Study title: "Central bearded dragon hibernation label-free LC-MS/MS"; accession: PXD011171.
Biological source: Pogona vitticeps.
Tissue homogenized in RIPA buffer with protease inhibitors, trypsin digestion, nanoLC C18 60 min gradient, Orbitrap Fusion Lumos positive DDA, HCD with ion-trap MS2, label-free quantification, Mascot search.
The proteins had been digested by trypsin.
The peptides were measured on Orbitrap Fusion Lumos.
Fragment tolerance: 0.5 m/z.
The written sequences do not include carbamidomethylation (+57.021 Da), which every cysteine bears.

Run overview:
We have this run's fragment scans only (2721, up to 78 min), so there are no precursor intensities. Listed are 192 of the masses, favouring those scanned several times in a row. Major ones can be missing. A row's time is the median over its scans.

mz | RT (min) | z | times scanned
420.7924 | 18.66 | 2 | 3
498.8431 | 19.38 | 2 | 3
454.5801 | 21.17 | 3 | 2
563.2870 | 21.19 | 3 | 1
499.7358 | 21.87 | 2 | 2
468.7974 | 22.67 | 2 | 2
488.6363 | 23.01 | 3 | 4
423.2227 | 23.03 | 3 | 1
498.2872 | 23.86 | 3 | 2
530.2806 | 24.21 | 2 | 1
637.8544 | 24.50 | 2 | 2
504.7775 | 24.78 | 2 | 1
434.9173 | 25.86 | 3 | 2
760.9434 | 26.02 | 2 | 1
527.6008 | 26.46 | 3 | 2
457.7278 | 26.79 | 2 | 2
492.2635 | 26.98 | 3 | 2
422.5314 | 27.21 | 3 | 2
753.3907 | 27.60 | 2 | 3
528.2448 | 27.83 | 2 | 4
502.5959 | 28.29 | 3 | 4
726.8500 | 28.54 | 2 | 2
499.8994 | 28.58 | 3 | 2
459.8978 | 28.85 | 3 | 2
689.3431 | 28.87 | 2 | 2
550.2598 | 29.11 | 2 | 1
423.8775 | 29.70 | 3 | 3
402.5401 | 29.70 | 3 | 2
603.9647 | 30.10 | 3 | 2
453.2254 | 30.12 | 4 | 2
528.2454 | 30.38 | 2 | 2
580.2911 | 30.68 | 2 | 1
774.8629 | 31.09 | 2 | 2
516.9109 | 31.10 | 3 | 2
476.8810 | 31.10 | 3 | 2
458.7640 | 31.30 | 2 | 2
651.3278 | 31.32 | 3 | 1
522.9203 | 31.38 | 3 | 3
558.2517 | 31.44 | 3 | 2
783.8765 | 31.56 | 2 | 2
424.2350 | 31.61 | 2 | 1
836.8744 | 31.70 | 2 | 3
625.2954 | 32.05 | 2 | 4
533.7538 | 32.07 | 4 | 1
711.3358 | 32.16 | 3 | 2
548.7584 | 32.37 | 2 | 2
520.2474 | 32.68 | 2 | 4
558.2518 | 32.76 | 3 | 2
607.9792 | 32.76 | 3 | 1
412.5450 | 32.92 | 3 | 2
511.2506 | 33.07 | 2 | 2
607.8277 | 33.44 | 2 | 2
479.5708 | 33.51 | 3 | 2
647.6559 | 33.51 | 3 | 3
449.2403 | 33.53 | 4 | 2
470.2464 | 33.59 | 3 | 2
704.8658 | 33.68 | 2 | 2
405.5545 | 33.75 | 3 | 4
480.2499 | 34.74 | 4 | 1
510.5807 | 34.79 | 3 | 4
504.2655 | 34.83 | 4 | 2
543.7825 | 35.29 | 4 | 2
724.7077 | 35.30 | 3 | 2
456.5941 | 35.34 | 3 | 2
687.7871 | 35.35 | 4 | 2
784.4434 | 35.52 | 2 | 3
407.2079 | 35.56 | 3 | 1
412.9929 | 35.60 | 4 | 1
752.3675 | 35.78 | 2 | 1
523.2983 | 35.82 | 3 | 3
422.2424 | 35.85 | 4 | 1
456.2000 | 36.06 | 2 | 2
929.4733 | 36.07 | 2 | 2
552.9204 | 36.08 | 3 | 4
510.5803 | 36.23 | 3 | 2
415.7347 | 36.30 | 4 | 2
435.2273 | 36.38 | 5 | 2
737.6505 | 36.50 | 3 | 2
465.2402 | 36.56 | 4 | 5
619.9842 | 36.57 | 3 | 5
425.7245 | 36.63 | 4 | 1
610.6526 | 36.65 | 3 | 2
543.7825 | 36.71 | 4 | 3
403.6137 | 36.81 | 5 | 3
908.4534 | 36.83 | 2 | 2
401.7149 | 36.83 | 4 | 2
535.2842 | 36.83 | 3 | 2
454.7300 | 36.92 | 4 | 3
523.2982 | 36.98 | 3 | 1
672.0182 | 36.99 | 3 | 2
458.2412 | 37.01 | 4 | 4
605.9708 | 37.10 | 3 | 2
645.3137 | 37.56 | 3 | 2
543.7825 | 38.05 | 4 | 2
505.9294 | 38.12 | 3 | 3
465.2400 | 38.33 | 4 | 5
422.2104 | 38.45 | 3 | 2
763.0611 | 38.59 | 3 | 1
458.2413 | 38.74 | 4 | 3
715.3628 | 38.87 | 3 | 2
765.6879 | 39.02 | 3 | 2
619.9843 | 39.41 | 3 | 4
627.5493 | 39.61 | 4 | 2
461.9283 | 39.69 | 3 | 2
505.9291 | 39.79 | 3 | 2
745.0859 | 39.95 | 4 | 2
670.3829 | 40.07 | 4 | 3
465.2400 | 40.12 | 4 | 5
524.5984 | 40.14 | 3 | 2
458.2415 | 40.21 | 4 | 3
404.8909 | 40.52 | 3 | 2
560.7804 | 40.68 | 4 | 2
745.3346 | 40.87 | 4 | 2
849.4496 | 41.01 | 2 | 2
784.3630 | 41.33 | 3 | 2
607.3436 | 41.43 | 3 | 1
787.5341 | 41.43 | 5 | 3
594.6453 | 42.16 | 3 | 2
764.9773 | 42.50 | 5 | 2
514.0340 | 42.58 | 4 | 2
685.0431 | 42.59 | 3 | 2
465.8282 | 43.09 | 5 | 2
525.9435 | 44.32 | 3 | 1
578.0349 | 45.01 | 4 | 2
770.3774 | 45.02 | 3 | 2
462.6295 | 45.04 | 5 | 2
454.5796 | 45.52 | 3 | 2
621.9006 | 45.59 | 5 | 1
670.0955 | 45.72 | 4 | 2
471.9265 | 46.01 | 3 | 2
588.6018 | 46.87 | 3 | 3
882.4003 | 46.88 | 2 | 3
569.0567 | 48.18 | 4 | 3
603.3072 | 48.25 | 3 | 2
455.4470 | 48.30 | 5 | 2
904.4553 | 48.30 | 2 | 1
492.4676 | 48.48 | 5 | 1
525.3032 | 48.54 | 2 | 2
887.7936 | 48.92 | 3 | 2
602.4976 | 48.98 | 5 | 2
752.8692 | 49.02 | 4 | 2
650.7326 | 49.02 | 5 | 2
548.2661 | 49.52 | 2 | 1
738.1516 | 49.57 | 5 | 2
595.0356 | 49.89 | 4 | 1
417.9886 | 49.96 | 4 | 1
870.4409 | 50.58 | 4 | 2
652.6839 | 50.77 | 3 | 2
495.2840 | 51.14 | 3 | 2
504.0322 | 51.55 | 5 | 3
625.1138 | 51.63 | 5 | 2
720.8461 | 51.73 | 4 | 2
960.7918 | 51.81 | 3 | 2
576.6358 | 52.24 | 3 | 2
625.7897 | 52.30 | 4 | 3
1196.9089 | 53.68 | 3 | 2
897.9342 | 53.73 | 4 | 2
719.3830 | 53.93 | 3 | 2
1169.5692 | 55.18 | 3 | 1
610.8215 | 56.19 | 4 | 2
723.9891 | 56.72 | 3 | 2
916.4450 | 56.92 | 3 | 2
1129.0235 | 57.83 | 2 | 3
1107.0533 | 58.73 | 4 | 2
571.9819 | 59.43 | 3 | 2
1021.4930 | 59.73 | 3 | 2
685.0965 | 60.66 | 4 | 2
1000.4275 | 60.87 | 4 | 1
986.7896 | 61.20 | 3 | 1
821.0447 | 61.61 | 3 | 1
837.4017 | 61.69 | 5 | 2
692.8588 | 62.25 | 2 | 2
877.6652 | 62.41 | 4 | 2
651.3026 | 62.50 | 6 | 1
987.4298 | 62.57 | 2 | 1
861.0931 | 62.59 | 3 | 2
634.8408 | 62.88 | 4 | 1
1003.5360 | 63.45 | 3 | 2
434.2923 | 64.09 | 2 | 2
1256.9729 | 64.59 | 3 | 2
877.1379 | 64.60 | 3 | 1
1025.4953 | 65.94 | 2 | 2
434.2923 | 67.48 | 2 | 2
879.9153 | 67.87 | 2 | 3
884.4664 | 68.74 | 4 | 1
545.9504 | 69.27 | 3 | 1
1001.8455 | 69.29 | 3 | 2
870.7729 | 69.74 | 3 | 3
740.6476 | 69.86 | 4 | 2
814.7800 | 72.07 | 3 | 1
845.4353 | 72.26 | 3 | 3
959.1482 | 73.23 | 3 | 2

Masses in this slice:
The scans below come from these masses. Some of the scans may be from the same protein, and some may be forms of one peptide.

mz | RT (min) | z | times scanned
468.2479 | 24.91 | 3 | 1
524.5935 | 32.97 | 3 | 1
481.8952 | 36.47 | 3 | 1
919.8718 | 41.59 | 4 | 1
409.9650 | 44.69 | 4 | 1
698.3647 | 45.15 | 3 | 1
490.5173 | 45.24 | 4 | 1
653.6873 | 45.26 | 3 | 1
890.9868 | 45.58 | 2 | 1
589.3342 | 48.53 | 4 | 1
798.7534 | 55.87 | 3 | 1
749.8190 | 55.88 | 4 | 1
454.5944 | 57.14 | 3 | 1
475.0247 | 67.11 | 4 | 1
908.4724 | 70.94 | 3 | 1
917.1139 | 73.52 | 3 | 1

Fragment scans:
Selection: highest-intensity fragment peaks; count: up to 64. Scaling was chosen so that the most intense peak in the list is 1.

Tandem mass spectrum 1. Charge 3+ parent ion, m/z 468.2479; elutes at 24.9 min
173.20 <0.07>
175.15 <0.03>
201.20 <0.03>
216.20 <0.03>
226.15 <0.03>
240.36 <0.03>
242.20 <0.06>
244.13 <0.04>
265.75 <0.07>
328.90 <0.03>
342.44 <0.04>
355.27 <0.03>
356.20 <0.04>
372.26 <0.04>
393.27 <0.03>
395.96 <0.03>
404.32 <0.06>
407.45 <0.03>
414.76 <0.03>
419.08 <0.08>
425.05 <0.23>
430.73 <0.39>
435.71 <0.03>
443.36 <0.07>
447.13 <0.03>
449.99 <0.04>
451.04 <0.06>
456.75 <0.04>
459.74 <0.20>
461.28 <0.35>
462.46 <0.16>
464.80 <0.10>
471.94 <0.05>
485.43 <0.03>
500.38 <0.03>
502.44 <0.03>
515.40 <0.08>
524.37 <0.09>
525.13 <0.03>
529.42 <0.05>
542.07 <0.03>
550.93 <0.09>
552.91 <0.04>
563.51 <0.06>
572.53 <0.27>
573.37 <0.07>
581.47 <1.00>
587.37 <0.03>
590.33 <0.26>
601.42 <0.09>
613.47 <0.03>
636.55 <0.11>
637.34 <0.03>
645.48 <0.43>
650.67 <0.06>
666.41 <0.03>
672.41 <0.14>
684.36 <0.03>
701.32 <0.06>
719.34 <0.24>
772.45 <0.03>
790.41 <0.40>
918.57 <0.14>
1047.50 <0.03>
Ions assigned: 175.15 [y1 +R], 404.32 [y4 +GTA], 461.28 [y5 +G], 590.33 [y6 +E], 719.34 [y7 +E], 790.41 [y8 +A], 395.96 [y8 2+], 918.57 [y9 +K], 459.74 [y9 2+], 1047.50 [y10 +E], 524.37 [y10 2+], 581.47 [y11 2+ +N], 645.48 [y12 2+ +K], 430.73 [y12 3+], 242.20 [b2 +LK], 356.20 [b3 +N], 485.43 [b4 +E], 613.47 [b5 +K], 684.36 [b6 +A], 407.45 [b7 2+ +E], 471.94 [b8 2+ +E], 500.38 [b9 2+ +G], 443.36 [y5-H2O], 701.32 [y7-H2O], 572.53 [y11-H2O 2+], 636.55 [y12-H2O 2+], 666.41 [b6-H2O]
Match: LKNEKAEEGGTAR [99%]
Source protein: Obscurin isoform X5 (OBSCN, A0ABM5GMQ0)

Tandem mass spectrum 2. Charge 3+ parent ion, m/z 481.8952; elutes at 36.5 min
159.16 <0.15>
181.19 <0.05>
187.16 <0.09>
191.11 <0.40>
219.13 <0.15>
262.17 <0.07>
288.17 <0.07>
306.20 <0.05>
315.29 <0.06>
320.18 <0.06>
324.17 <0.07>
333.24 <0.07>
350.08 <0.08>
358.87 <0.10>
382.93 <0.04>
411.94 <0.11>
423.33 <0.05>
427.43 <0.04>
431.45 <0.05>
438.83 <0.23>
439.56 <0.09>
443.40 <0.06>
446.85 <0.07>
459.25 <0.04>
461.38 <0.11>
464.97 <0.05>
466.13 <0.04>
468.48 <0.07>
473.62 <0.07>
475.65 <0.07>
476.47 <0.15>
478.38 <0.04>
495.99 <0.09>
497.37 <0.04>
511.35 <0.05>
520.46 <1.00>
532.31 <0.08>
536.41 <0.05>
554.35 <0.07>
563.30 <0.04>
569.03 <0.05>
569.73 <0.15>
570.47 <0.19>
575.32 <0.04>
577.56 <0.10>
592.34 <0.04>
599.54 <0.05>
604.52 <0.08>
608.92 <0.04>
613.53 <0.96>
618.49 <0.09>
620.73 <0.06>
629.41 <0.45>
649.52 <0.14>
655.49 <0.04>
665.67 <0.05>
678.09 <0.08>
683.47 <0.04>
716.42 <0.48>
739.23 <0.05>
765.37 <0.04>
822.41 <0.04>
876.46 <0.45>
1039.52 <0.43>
Ions assigned: 262.17 [y2 +SR], 333.24 [y3 +A], 461.38 [y4 +K], 532.31 [y5 +A], 629.41 [y6 +P], 716.42 [y7 +S], 358.87 [y7 2+], 876.46 [y8 +C], 438.83 [y8 2+], 1039.52 [y9 +Y], 520.46 [y9 2+], 569.73 [y10 2+ +V], 613.53 [y11 2+ +S], 219.13 [b2 +SM], 443.40 [y4-H2O], 604.52 [y11-H2O 2+], 288.17 [b3-H2O], 191.11 [a2]
Match: SMSVYCSPAKASR [99%]
Source protein: Calcium-transporting ATPase (ATP2A1, A0ABM5GSL3)

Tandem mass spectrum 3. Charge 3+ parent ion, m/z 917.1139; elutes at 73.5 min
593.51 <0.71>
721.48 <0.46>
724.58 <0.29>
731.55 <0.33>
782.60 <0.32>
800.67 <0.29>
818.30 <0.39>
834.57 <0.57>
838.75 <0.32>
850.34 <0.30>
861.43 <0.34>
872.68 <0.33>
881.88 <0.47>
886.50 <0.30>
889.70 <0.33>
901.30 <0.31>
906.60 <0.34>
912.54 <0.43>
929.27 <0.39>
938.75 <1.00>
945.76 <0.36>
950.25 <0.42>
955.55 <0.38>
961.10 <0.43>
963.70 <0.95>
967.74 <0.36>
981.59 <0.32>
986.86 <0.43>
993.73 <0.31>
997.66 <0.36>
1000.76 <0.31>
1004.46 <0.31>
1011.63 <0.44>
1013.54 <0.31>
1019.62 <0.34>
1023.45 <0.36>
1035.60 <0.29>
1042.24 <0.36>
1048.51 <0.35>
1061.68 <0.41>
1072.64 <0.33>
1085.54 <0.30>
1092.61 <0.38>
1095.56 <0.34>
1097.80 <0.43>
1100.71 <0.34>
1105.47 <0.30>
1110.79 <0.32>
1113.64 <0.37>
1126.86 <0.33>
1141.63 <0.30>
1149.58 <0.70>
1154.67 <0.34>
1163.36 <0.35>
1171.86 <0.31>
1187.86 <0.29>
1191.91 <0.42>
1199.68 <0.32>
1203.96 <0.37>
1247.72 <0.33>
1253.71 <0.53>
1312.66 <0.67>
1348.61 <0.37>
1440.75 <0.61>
Ions assigned: 593.51 [y5], 721.48 [y6 +Q], 834.57 [y7 +I], 963.70 [y8 +E], 1149.58 [y9 +W], 1312.66 [y10 +Y], 1440.75 [y11 +Q], 912.54 [b9], 1113.64 [b11 +SN], 800.67 [b15 2+]
Match: ASYSGVSLFSNPVQYWEIQPSSFR [90%]
Source protein: Decorin (DCN, A0A6J0S9P1)

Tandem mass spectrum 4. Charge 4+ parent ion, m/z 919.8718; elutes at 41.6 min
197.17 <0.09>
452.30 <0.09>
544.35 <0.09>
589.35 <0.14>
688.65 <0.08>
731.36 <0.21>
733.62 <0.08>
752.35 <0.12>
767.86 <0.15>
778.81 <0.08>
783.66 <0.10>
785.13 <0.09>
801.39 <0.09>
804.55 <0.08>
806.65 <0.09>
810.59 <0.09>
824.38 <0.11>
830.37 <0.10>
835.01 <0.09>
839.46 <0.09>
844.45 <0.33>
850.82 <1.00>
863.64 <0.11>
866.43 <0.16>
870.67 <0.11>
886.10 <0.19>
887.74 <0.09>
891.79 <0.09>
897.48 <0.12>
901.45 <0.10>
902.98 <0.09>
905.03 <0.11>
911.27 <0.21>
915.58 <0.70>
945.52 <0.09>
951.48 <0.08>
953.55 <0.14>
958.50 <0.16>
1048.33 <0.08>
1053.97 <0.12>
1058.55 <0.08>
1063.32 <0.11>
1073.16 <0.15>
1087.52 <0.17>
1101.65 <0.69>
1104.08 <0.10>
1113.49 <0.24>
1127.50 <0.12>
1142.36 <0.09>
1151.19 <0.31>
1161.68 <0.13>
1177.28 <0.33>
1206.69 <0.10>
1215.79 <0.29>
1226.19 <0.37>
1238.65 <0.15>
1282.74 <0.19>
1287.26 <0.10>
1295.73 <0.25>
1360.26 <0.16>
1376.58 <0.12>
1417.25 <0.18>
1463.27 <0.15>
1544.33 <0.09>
Ions assigned: 452.30 [y4], 589.35 [y5 +H], 752.35 [y6 +Y], 866.43 [y7 +N], 953.55 [y8 +S], 1113.49 [y9 +C], 951.48 [y15 2+], 1073.16 [y17 2+ +NE], 1101.65 [y18 2+ +G], 1151.19 [y19 2+ +V], 767.86 [y19 3+], 1215.79 [y20 2+ +E], 1295.73 [y21 2+ +C], 1360.26 [y22 2+ +E], 1417.25 [y23 2+ +N], 731.36 [b6], 844.45 [b7 +I], 958.50 [b8 +N], 1087.52 [b9 +E], 544.35 [b9 2+], 1376.58 [b11 +CE], 688.65 [b11 2+], 1104.08 [b18 2+], 1161.68 [b19 2+ +D], 1226.19 [b20 2+ +E], 1282.74 [b21 2+ +I], 1463.27 [b24 2+ +CSN], 1206.69 [y20-H2O 2+], 197.17 [b2-NH3], 915.58 [prec-H2O 4+]
Match: GRNCQDINECEVGNECRDDEICSNYHGGYR [99%]
Source protein: EGF-containing fibulin-like extracellular matrix protein 1 isoform X1 (EFEMP1, A0ABM5FCV2)

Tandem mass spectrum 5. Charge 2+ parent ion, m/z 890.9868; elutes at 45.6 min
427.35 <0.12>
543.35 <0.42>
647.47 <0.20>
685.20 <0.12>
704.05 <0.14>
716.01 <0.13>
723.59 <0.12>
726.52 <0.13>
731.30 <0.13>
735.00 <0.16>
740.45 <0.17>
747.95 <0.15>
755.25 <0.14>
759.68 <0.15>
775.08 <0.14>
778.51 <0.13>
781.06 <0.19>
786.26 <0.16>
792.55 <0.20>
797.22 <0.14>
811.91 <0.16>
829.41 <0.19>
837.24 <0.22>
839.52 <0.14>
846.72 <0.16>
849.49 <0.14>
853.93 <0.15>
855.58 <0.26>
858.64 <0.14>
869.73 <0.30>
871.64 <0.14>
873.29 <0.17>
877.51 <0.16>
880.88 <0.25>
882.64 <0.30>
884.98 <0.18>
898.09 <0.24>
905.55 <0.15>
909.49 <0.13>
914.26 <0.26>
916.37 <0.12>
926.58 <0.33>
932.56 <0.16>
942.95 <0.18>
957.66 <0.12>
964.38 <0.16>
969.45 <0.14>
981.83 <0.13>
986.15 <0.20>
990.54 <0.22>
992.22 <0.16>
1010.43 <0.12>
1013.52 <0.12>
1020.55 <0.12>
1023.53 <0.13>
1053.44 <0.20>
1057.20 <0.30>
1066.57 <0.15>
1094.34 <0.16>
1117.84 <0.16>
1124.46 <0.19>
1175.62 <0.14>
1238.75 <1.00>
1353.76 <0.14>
Ions assigned: 829.41 [y8], 926.58 [y9 +P], 1238.75 [y12 +PSQ], 1353.76 [y13 +D], 543.35 [b5], 1023.53 [b10], 740.45 [y7-H2O], 855.58 [b8 or y16 2+]
Match: AVTRDPSQPAAQALLSR [99%]
Source protein: NmrA-like family domain-containing protein 1 (LOC110091286, A0ABM5FIF1)

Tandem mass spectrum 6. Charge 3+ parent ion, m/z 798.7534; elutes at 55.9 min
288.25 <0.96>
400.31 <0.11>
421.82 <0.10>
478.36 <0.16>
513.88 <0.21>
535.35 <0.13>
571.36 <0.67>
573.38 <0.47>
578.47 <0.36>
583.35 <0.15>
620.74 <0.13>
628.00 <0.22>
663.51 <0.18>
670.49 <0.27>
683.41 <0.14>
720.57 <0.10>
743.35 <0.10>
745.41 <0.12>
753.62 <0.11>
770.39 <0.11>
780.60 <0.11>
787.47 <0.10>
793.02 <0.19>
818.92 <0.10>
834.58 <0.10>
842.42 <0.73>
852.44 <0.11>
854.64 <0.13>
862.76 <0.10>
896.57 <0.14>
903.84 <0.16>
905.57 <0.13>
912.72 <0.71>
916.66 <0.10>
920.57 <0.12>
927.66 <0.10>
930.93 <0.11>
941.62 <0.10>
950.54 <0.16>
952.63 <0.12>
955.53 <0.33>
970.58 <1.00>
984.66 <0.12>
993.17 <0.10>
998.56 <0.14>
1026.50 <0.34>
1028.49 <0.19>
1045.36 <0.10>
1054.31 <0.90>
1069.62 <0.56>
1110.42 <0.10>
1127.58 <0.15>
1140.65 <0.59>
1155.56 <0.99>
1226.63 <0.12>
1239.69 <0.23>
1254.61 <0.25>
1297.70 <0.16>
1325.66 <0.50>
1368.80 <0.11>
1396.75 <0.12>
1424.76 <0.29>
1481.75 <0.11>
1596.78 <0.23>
Ions assigned: 288.25 [y2 +IR], 571.36 [y5 +PAD], 670.49 [y6 +V], 970.58 [y9 +GDK], 1069.62 [y10 +V], 535.35 [y10 2+], 1140.65 [y11 +A], 1239.69 [y12 +V], 620.74 [y12 2+], 1368.80 [y13 +E], 720.57 [y14 2+ +A], 834.58 [y16 2+ +DI], 573.38 [b5], 842.42 [b8 +PGD], 421.82 [b8 2+], 955.53 [b9 +I], 478.36 [b9 2+], 1026.50 [b10 +A], 513.88 [b10 2+], 1155.56 [b11 +E], 578.47 [b11 2+], 1254.61 [b12 +V], 628.00 [b12 2+], 1325.66 [b13 +A], 663.51 [b13 2+], 1424.76 [b14 +V], 1481.75 [b15 +G], 1596.78 [b16 +D], 912.72 [b18 2+ +KV], 1054.31 [b21 2+ +PAD], 780.60 [y7-H2O], 896.57 [y8-NH3], 998.56 [a10], 793.02 [prec-H2O 3+]
Match: ARDMVPGDIAEVAVGDKVPADIR [99%]
Source protein: Calcium-transporting ATPase (ATP2A1, A0ABM5GSL3)

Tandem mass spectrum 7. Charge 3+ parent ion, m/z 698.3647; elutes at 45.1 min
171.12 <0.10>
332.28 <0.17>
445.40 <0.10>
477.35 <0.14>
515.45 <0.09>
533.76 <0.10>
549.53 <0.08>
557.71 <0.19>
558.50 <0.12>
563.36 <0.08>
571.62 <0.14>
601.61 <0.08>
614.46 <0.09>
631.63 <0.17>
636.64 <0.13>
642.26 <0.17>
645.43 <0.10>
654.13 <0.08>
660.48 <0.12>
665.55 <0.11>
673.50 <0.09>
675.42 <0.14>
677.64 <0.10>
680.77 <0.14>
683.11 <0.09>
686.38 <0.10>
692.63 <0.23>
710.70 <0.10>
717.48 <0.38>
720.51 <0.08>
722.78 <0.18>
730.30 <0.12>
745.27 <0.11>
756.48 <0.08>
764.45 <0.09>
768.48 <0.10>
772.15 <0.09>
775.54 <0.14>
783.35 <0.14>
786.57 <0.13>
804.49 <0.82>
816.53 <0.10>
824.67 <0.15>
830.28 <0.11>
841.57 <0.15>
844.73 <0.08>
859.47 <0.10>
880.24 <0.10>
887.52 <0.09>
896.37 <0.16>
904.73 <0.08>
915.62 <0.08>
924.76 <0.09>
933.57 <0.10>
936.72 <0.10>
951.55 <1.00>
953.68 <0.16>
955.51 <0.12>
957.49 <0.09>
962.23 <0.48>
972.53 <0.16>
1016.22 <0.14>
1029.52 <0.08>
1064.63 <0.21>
Ions assigned: 332.28 [y4], 445.40 [y5 +I], 660.48 [y7 +TN], 717.48 [y8 +G], 804.49 [y9 +S], 951.55 [y10 +F], 1064.63 [y11 +L], 962.23 [y18 2+], 171.12 [b2 +AV], 1029.52 [b9], 515.45 [b9 2+], 645.43 [b11 2+ +LF], 936.72 [b18-H2O 2+], 756.48 [a7], 692.63 [prec-H2O 3+]
Match: AVNQDKKNMLFSGTNIGAGK [99%]
Source protein: Calcium-transporting ATPase (ATP2A1, A0ABM5GSL3)

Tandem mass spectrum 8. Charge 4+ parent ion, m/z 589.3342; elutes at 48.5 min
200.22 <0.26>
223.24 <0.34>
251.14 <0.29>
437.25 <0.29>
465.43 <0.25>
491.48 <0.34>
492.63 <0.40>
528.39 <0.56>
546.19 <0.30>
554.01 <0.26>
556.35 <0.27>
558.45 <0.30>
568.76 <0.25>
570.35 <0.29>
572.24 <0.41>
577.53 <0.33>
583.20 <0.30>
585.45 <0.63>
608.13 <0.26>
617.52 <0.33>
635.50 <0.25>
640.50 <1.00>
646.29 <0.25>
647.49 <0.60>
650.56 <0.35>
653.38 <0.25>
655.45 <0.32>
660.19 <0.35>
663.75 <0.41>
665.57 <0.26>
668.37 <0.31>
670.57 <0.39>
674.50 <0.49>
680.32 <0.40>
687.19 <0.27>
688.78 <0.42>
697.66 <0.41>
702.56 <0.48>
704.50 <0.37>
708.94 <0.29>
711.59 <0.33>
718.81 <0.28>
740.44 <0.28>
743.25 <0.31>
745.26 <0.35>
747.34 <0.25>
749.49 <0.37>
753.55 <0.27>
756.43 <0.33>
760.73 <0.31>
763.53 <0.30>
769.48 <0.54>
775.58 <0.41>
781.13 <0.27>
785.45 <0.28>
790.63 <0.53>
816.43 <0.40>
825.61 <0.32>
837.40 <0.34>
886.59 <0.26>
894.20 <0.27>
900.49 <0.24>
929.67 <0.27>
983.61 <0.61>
Ions assigned: 650.56 [y6], 749.49 [y7 +V], 886.59 [y8 +H], 983.61 [y9 +P], 556.35 [y10 2+ +K], 697.66 [y13 2+ +NPA], 465.43 [y13 3+], 790.63 [y14 2+ +W], 570.35 [y15 3+ +K], 608.13 [y16 3+ +L], 251.14 [b2 +HI], 437.25 [b4 +DA], 647.49 [b6 +PL], 775.58 [b7 +K], 223.24 [a2], 640.50 [y12 2+ or y17 3+]
Match: HIDAPLKWNPAKPHVIGYAVK [99%]
Source protein: Thiol S-methyltransferase TMT1A-like (LOC110074168, A0A6J0STR3)

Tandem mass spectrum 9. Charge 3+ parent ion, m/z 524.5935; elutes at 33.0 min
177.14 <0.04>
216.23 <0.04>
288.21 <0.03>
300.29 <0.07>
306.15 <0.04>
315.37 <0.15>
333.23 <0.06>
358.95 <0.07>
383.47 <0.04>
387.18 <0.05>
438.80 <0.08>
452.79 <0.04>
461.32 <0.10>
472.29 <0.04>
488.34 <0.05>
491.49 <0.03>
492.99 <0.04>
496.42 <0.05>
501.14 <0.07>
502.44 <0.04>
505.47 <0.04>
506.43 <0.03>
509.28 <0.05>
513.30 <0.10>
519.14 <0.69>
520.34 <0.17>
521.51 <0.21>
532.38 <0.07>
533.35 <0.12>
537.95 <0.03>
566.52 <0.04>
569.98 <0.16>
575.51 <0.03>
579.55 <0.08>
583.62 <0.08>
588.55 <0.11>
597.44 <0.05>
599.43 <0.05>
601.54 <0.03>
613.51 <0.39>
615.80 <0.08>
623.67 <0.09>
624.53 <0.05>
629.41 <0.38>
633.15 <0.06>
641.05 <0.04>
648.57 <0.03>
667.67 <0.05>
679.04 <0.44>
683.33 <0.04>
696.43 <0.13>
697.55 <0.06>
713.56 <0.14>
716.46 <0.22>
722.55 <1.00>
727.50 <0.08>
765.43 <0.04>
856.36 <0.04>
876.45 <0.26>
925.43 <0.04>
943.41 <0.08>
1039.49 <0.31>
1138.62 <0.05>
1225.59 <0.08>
Compared with scan 2, this peptide measures about 128.09 Da heavier. Shared peaks include scan 2's y6, y7, y7 2+, y8, y8 2+, y9, y10 2+ and y11 2+.
Ions assigned: 333.23 [y3 +ASR], 461.32 [y4 +K], 532.38 [y5 +A], 629.41 [y6 +P], 315.37 [y6 2+], 716.46 [y7 +S], 358.95 [y7 2+], 876.45 [y8 +C], 438.80 [y8 2+], 1039.49 [y9 +Y], 1138.62 [y10 +V], 569.98 [y10 2+], 1225.59 [y11 +S], 613.51 [y11 2+], 679.04 [y12 2+ +M], 722.55 [y13 2+ +S], 216.23 [b2 +KS], 533.35 [b5 +MSV], 696.43 [b6 +Y], 856.36 [b7 +C], 943.41 [b8 +S], 472.29 [b8 2+], 713.56 [y13-H2O 2+], 925.43 [b8-H2O], 697.55 [b6 iso1]
Match: KSMSVYCSPAKASR [99%]
Source protein: Calcium-transporting ATPase (ATP2A1, A0ABM5GSL3)

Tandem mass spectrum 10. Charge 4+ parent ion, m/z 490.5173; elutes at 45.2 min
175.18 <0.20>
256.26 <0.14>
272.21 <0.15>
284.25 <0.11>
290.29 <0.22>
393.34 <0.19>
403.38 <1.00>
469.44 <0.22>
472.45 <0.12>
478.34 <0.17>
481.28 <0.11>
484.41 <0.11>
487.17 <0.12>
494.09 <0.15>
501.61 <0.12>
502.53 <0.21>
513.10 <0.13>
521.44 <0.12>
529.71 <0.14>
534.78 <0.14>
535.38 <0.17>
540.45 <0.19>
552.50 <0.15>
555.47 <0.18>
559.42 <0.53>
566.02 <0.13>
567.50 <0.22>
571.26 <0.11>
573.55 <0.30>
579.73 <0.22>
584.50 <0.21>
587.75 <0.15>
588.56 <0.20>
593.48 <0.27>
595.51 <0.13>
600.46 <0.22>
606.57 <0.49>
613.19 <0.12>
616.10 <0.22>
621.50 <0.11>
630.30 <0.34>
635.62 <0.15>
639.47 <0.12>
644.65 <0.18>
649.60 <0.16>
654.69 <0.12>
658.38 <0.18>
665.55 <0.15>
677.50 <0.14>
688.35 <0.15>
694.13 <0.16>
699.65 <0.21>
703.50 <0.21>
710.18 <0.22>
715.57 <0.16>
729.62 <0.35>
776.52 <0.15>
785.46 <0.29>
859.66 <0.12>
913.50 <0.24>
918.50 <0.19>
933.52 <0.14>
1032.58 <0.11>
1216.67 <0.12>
Ions assigned: 175.18 [y1 +R], 290.29 [y2 +D], 403.38 [y3 +I], 502.53 [y4 +V], 559.42 [y5 +G], 688.35 [y6 +E], 785.46 [y7 +P], 393.34 [y7 2+], 913.50 [y9 +GA], 521.44 [y10 2+ +K], 571.26 [y11 2+ +V], 644.65 [y12 2+ +F], 710.18 [y13 2+ +M], 859.66 [y16 2+ +GNK], 573.55 [y16 3+], 606.57 [y17 3+ +V], 630.30 [y18 3+ +A], 918.50 [b9], 552.50 [b11 2+ +KG], 587.75 [b12 2+ +A], 729.62 [b15 2+ +PEG], 272.21 [y2-H2O], 484.41 [y4-H2O]
Match: AAVGNKMFVKGAPEGVIDR [99%]
Source protein: Calcium-transporting ATPase (ATP2A1, A0ABM5GSL3)

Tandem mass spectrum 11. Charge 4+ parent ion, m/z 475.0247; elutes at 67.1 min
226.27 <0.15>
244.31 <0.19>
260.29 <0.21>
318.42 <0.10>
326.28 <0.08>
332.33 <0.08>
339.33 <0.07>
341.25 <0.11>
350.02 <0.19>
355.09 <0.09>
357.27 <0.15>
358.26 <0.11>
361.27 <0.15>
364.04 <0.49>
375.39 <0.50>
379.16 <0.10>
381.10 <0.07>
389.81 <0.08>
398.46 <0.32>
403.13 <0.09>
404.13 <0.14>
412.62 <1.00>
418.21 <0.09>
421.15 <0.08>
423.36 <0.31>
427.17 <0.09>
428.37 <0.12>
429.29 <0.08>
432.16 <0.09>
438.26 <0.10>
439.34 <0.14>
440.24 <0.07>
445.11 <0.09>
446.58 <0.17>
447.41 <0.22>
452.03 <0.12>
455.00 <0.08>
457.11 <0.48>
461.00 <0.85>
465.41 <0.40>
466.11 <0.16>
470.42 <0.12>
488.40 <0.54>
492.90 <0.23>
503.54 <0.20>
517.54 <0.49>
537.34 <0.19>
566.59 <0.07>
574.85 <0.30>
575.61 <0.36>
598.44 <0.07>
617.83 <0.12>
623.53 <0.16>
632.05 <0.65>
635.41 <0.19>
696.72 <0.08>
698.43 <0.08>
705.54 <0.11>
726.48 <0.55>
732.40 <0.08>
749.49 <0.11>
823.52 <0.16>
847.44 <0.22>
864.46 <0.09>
Ions assigned: 244.31 [y2 +PK], 632.05 [y10 2+], 705.54 [y11 2+ +F], 375.39 [b3 +QVF], 488.40 [b4 +L], 635.41 [b5 +F], 439.34 [b7 2+ +KN], 226.27 [y2-H2O], 726.48 [y6-H2O], 357.27 [b3-H2O], 470.42 [b4-H2O]
Match: QVFLFKNYLLVCKPK [75%]; else other [25%]
Source protein: Obscurin isoform X5 (OBSCN, A0ABM5GMQ0), if the peptide is right

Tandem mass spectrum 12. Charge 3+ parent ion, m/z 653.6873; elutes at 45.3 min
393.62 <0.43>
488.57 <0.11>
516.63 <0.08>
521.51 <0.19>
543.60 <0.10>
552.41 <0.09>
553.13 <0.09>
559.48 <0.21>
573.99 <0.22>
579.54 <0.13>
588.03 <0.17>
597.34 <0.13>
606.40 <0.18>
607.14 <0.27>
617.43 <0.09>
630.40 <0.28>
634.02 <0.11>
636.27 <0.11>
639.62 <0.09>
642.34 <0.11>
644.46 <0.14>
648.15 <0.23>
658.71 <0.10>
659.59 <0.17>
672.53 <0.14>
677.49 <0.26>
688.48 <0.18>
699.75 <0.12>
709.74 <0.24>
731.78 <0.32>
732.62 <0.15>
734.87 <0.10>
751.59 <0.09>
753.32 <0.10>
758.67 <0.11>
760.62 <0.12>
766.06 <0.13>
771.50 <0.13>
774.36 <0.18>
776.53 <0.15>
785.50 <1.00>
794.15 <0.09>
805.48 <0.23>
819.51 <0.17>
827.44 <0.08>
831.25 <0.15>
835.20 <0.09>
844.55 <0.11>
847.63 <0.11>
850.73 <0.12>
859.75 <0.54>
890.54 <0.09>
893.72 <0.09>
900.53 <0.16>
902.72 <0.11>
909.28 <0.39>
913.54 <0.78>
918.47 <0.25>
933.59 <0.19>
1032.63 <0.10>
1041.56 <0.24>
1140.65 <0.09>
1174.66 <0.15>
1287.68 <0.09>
Same neutral mass as scan 10, at another charge and at about the same time. Recurring here: scan 10's b12 2+, y5, y6, y7, y7 2+, y9, y10 2+ and y16 2+.
Ions assigned: 559.48 [y5], 688.48 [y6 +E], 785.50 [y7 +P], 393.62 [y7 2+], 913.54 [y9 +GA], 1041.56 [y10 +K], 521.51 [y10 2+], 1140.65 [y11 +V], 831.25 [y15 2+], 859.75 [y16 2+ +G], 909.28 [y17 2+ +V], 819.51 [b8], 918.47 [b9 +V], 552.41 [b11 2+ +KG], 1174.66 [b12 +A], 588.03 [b12 2+], 644.46 [y12 2+ or a7]
Match: AAVGNKMFVKGAPEGVIDR [99%]
Source protein: Calcium-transporting ATPase (ATP2A1, A0ABM5GSL3)

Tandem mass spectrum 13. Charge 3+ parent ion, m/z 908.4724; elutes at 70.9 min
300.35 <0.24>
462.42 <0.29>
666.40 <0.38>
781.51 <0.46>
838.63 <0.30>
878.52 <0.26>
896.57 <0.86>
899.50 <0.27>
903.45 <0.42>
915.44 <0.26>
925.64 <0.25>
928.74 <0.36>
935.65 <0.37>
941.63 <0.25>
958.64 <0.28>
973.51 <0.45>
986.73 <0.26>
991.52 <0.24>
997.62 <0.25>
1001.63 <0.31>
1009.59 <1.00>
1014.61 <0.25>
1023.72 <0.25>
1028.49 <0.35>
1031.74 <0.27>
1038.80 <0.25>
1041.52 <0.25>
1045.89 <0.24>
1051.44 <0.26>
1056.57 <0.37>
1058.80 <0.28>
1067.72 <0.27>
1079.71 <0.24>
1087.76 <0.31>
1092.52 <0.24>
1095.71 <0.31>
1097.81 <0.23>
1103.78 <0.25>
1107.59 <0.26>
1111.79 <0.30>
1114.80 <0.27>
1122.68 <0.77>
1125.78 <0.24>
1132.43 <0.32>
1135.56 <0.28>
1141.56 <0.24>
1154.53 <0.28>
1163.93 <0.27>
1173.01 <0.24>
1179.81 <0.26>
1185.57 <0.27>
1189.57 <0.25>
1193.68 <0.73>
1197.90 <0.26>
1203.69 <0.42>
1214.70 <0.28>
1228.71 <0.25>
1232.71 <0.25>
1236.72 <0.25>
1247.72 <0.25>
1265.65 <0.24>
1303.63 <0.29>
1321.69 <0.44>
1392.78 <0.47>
Ions assigned: 666.40 [y6], 781.51 [y7 +D], 896.57 [y8 +D], 1009.59 [y9 +L], 1122.68 [y10 +L], 1193.68 [y11 +A], 1321.69 [y12 +Q], 1392.78 [y13 +A], 300.35 [b3 +TVV], 903.45 [b10], 1031.74 [b11 +Q], 1232.71 [b14 +GGS], 878.52 [y8-H2O], 991.52 [y9-H2O], 1014.61 [b11-NH3], 1214.70 [b14-H2O]
Match: TVVVFGATGAQGGSVAQALLDDGTFSVR [90%]
Source protein: NmrA-like family domain-containing protein 1 (LOC110091286, A0ABM5FIF1)

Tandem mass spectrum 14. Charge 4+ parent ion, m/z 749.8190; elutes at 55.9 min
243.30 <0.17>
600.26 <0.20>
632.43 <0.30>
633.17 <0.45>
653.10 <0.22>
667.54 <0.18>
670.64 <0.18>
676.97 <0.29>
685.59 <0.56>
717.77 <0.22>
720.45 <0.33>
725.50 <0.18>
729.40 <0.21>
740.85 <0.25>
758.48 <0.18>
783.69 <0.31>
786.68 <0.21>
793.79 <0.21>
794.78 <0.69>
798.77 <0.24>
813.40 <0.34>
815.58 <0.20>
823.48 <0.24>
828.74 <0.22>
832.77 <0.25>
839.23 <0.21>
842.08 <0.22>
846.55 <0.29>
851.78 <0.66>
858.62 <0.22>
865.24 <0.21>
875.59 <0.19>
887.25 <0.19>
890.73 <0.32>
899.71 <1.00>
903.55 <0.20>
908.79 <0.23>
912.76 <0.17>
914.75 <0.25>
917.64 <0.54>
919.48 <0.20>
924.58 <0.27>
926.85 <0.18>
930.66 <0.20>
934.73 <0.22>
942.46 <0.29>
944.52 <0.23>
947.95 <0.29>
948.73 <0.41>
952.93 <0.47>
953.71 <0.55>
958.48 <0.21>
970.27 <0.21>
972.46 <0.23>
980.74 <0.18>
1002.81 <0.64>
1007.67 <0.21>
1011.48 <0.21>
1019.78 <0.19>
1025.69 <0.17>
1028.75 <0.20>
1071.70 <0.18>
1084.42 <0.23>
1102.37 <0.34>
Ions assigned: 934.73 [y7], 676.97 [y11 2+], 720.45 [y12 2+ +S], 899.71 [y15 2+ +PNF], 947.95 [y16 2+ +P], 813.40 [b6], 942.46 [b7 +E], 1102.37 [b8 +C], 858.62 [b14 2+], 600.26 [b9 2+ or y15 3+]
Match: ECPHECECPPNFSAALYCDTRNLR [99%]
Source protein: Fibromodulin (FMOD, A0A6J0U2P3)

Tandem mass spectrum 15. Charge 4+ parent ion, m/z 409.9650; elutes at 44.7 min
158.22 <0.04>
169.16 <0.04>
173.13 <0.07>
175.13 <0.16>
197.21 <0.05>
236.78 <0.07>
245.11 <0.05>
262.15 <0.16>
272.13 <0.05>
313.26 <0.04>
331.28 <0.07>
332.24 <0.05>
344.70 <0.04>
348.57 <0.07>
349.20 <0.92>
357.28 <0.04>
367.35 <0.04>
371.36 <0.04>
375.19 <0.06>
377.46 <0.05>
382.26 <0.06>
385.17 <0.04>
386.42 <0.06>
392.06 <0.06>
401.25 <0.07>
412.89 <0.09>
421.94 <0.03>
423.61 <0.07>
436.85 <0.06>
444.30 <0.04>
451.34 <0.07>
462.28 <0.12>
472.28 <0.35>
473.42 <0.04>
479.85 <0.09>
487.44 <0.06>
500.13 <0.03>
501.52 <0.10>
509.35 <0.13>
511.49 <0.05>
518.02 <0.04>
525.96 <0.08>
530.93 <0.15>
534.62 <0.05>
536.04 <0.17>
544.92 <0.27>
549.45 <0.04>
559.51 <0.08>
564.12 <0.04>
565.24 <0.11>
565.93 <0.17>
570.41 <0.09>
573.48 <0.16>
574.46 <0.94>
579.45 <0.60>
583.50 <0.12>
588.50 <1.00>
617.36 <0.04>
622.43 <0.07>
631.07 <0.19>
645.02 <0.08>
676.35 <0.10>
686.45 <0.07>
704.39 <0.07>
Ions assigned: 175.13 [y1 +R], 262.15 [y2 +S], 349.20 [y3 +S], 462.28 [y4 +L], 583.50 [y10 2+], 479.85 [y12 3+ +RD], 357.28 [b3 +SLR], 472.28 [b4 +D], 501.52 [b8 2+], 544.92 [b9 2+ +S], 588.50 [b10 2+ +S], 645.02 [b11 2+ +L], 245.11 [y2-NH3], 574.46 [y10-H2O 2+], 579.45 [b10-H2O 2+], 173.13 [a2], 473.42 [b4 iso1]
Match: SLRDPFRESSLSSR [99%]
Source protein: Heat shock protein beta-8 (HSPB8, A0ABM5F2S3)

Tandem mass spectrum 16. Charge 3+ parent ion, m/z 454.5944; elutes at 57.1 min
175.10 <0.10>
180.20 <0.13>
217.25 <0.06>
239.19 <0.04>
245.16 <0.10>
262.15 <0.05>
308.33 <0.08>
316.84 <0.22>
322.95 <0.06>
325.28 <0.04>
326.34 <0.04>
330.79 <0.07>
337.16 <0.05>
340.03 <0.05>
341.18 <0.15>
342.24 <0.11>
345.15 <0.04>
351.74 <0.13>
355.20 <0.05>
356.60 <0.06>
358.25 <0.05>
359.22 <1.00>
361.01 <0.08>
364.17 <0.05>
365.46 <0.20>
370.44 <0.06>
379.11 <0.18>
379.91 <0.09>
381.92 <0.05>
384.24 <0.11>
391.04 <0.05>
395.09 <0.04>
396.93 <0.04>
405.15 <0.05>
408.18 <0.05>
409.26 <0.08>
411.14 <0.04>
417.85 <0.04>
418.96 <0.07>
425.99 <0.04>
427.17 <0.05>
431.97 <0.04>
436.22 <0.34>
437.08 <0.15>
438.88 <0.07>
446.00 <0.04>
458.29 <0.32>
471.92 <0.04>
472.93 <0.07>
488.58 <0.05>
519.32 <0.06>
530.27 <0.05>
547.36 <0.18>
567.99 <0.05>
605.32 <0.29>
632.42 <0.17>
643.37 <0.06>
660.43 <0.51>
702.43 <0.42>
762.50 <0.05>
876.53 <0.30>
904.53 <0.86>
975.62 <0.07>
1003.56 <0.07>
Ions assigned: 175.10 [y1 +R], 262.15 [y2 +S], 359.22 [y3 +P], 180.20 [y3 2+], 458.29 [y4 +V], 605.32 [y5 +F], 702.43 [y6 +P], 351.74 [y6 2+], 408.18 [y7 2+ +L], 567.99 [y9 2+ +RY], 384.24 [b3 +NLR], 547.36 [b4 +Y], 660.43 [b5 +L], 330.79 [b5 2+], 904.53 [b7 +PF], 1003.56 [b8 +V], 245.16 [y2-NH3], 341.18 [y3-H2O], 530.27 [b4-NH3], 643.37 [b5-NH3], 519.32 [a4], 632.42 [a5], 876.53 [a7], 379.11 [b6 2+ or y9 3+]
Match: NLRYLPFVPSR [99%]
Source protein: Fibromodulin (FMOD, A0A6J0U2P3)

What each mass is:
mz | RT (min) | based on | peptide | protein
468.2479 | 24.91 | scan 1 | LKNEKAEEGGTAR | OBSCN
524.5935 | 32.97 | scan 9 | KSMSVYCSPAKASR | ATP2A1
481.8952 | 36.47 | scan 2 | SMSVYCSPAKASR | ATP2A1
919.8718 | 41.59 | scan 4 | GRNCQDINECEVGNECRDDEICSNYHGGYR | EFEMP1
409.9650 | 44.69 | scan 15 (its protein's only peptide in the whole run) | SLRDPFRESSLSSR | HSPB8 (rests on one peptide)
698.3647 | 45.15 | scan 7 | AVNQDKKNMLFSGTNIGAGK | ATP2A1
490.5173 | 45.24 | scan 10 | AAVGNKMFVKGAPEGVIDR | ATP2A1
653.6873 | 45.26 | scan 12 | AAVGNKMFVKGAPEGVIDR | ATP2A1
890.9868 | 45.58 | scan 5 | AVTRDPSQPAAQALLSR | NmrA-like family domain-containing protein 1 (A0ABM5FIF1)
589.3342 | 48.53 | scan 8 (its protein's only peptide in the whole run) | HIDAPLKWNPAKPHVIGYAVK | Thiol S-methyltransferase TMT1A-like (A0A6J0STR3) (rests on one peptide)
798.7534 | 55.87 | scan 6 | ARDMVPGDIAEVAVGDKVPADIR | ATP2A1
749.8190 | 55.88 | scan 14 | ECPHECECPPNFSAALYCDTRNLR | FMOD
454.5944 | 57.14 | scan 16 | NLRYLPFVPSR | FMOD
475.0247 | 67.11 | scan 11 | QVFLFKNYLLVCKPK (uncertain) | OBSCN, if the peptide is right
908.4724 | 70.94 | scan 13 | TVVVFGATGAQGGSVAQALLDDGTFSVR | NmrA-like family domain-containing protein 1 (A0ABM5FIF1)
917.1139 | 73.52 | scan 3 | ASYSGVSLFSNPVQYWEIQPSSFR | DCN

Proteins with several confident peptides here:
- Scans 2, 6, 7, 9, 10 and 12: 5 peptides of Calcium-transporting ATPase (ATP2A1, A0ABM5GSL3). These scans cover residues 142-164, 199-218 and 492-524 of its 1002 residues.
- Scans 5 and 13: 2 peptides of NmrA-like family domain-containing protein 1 (LOC110091286, A0ABM5FIF1). These scans cover residues 8-52 of its 296 residues.
- Scans 14 and 16: 2 peptides of Fibromodulin (FMOD, A0A6J0U2P3). These scans cover residues 77-108 of its 378 residues.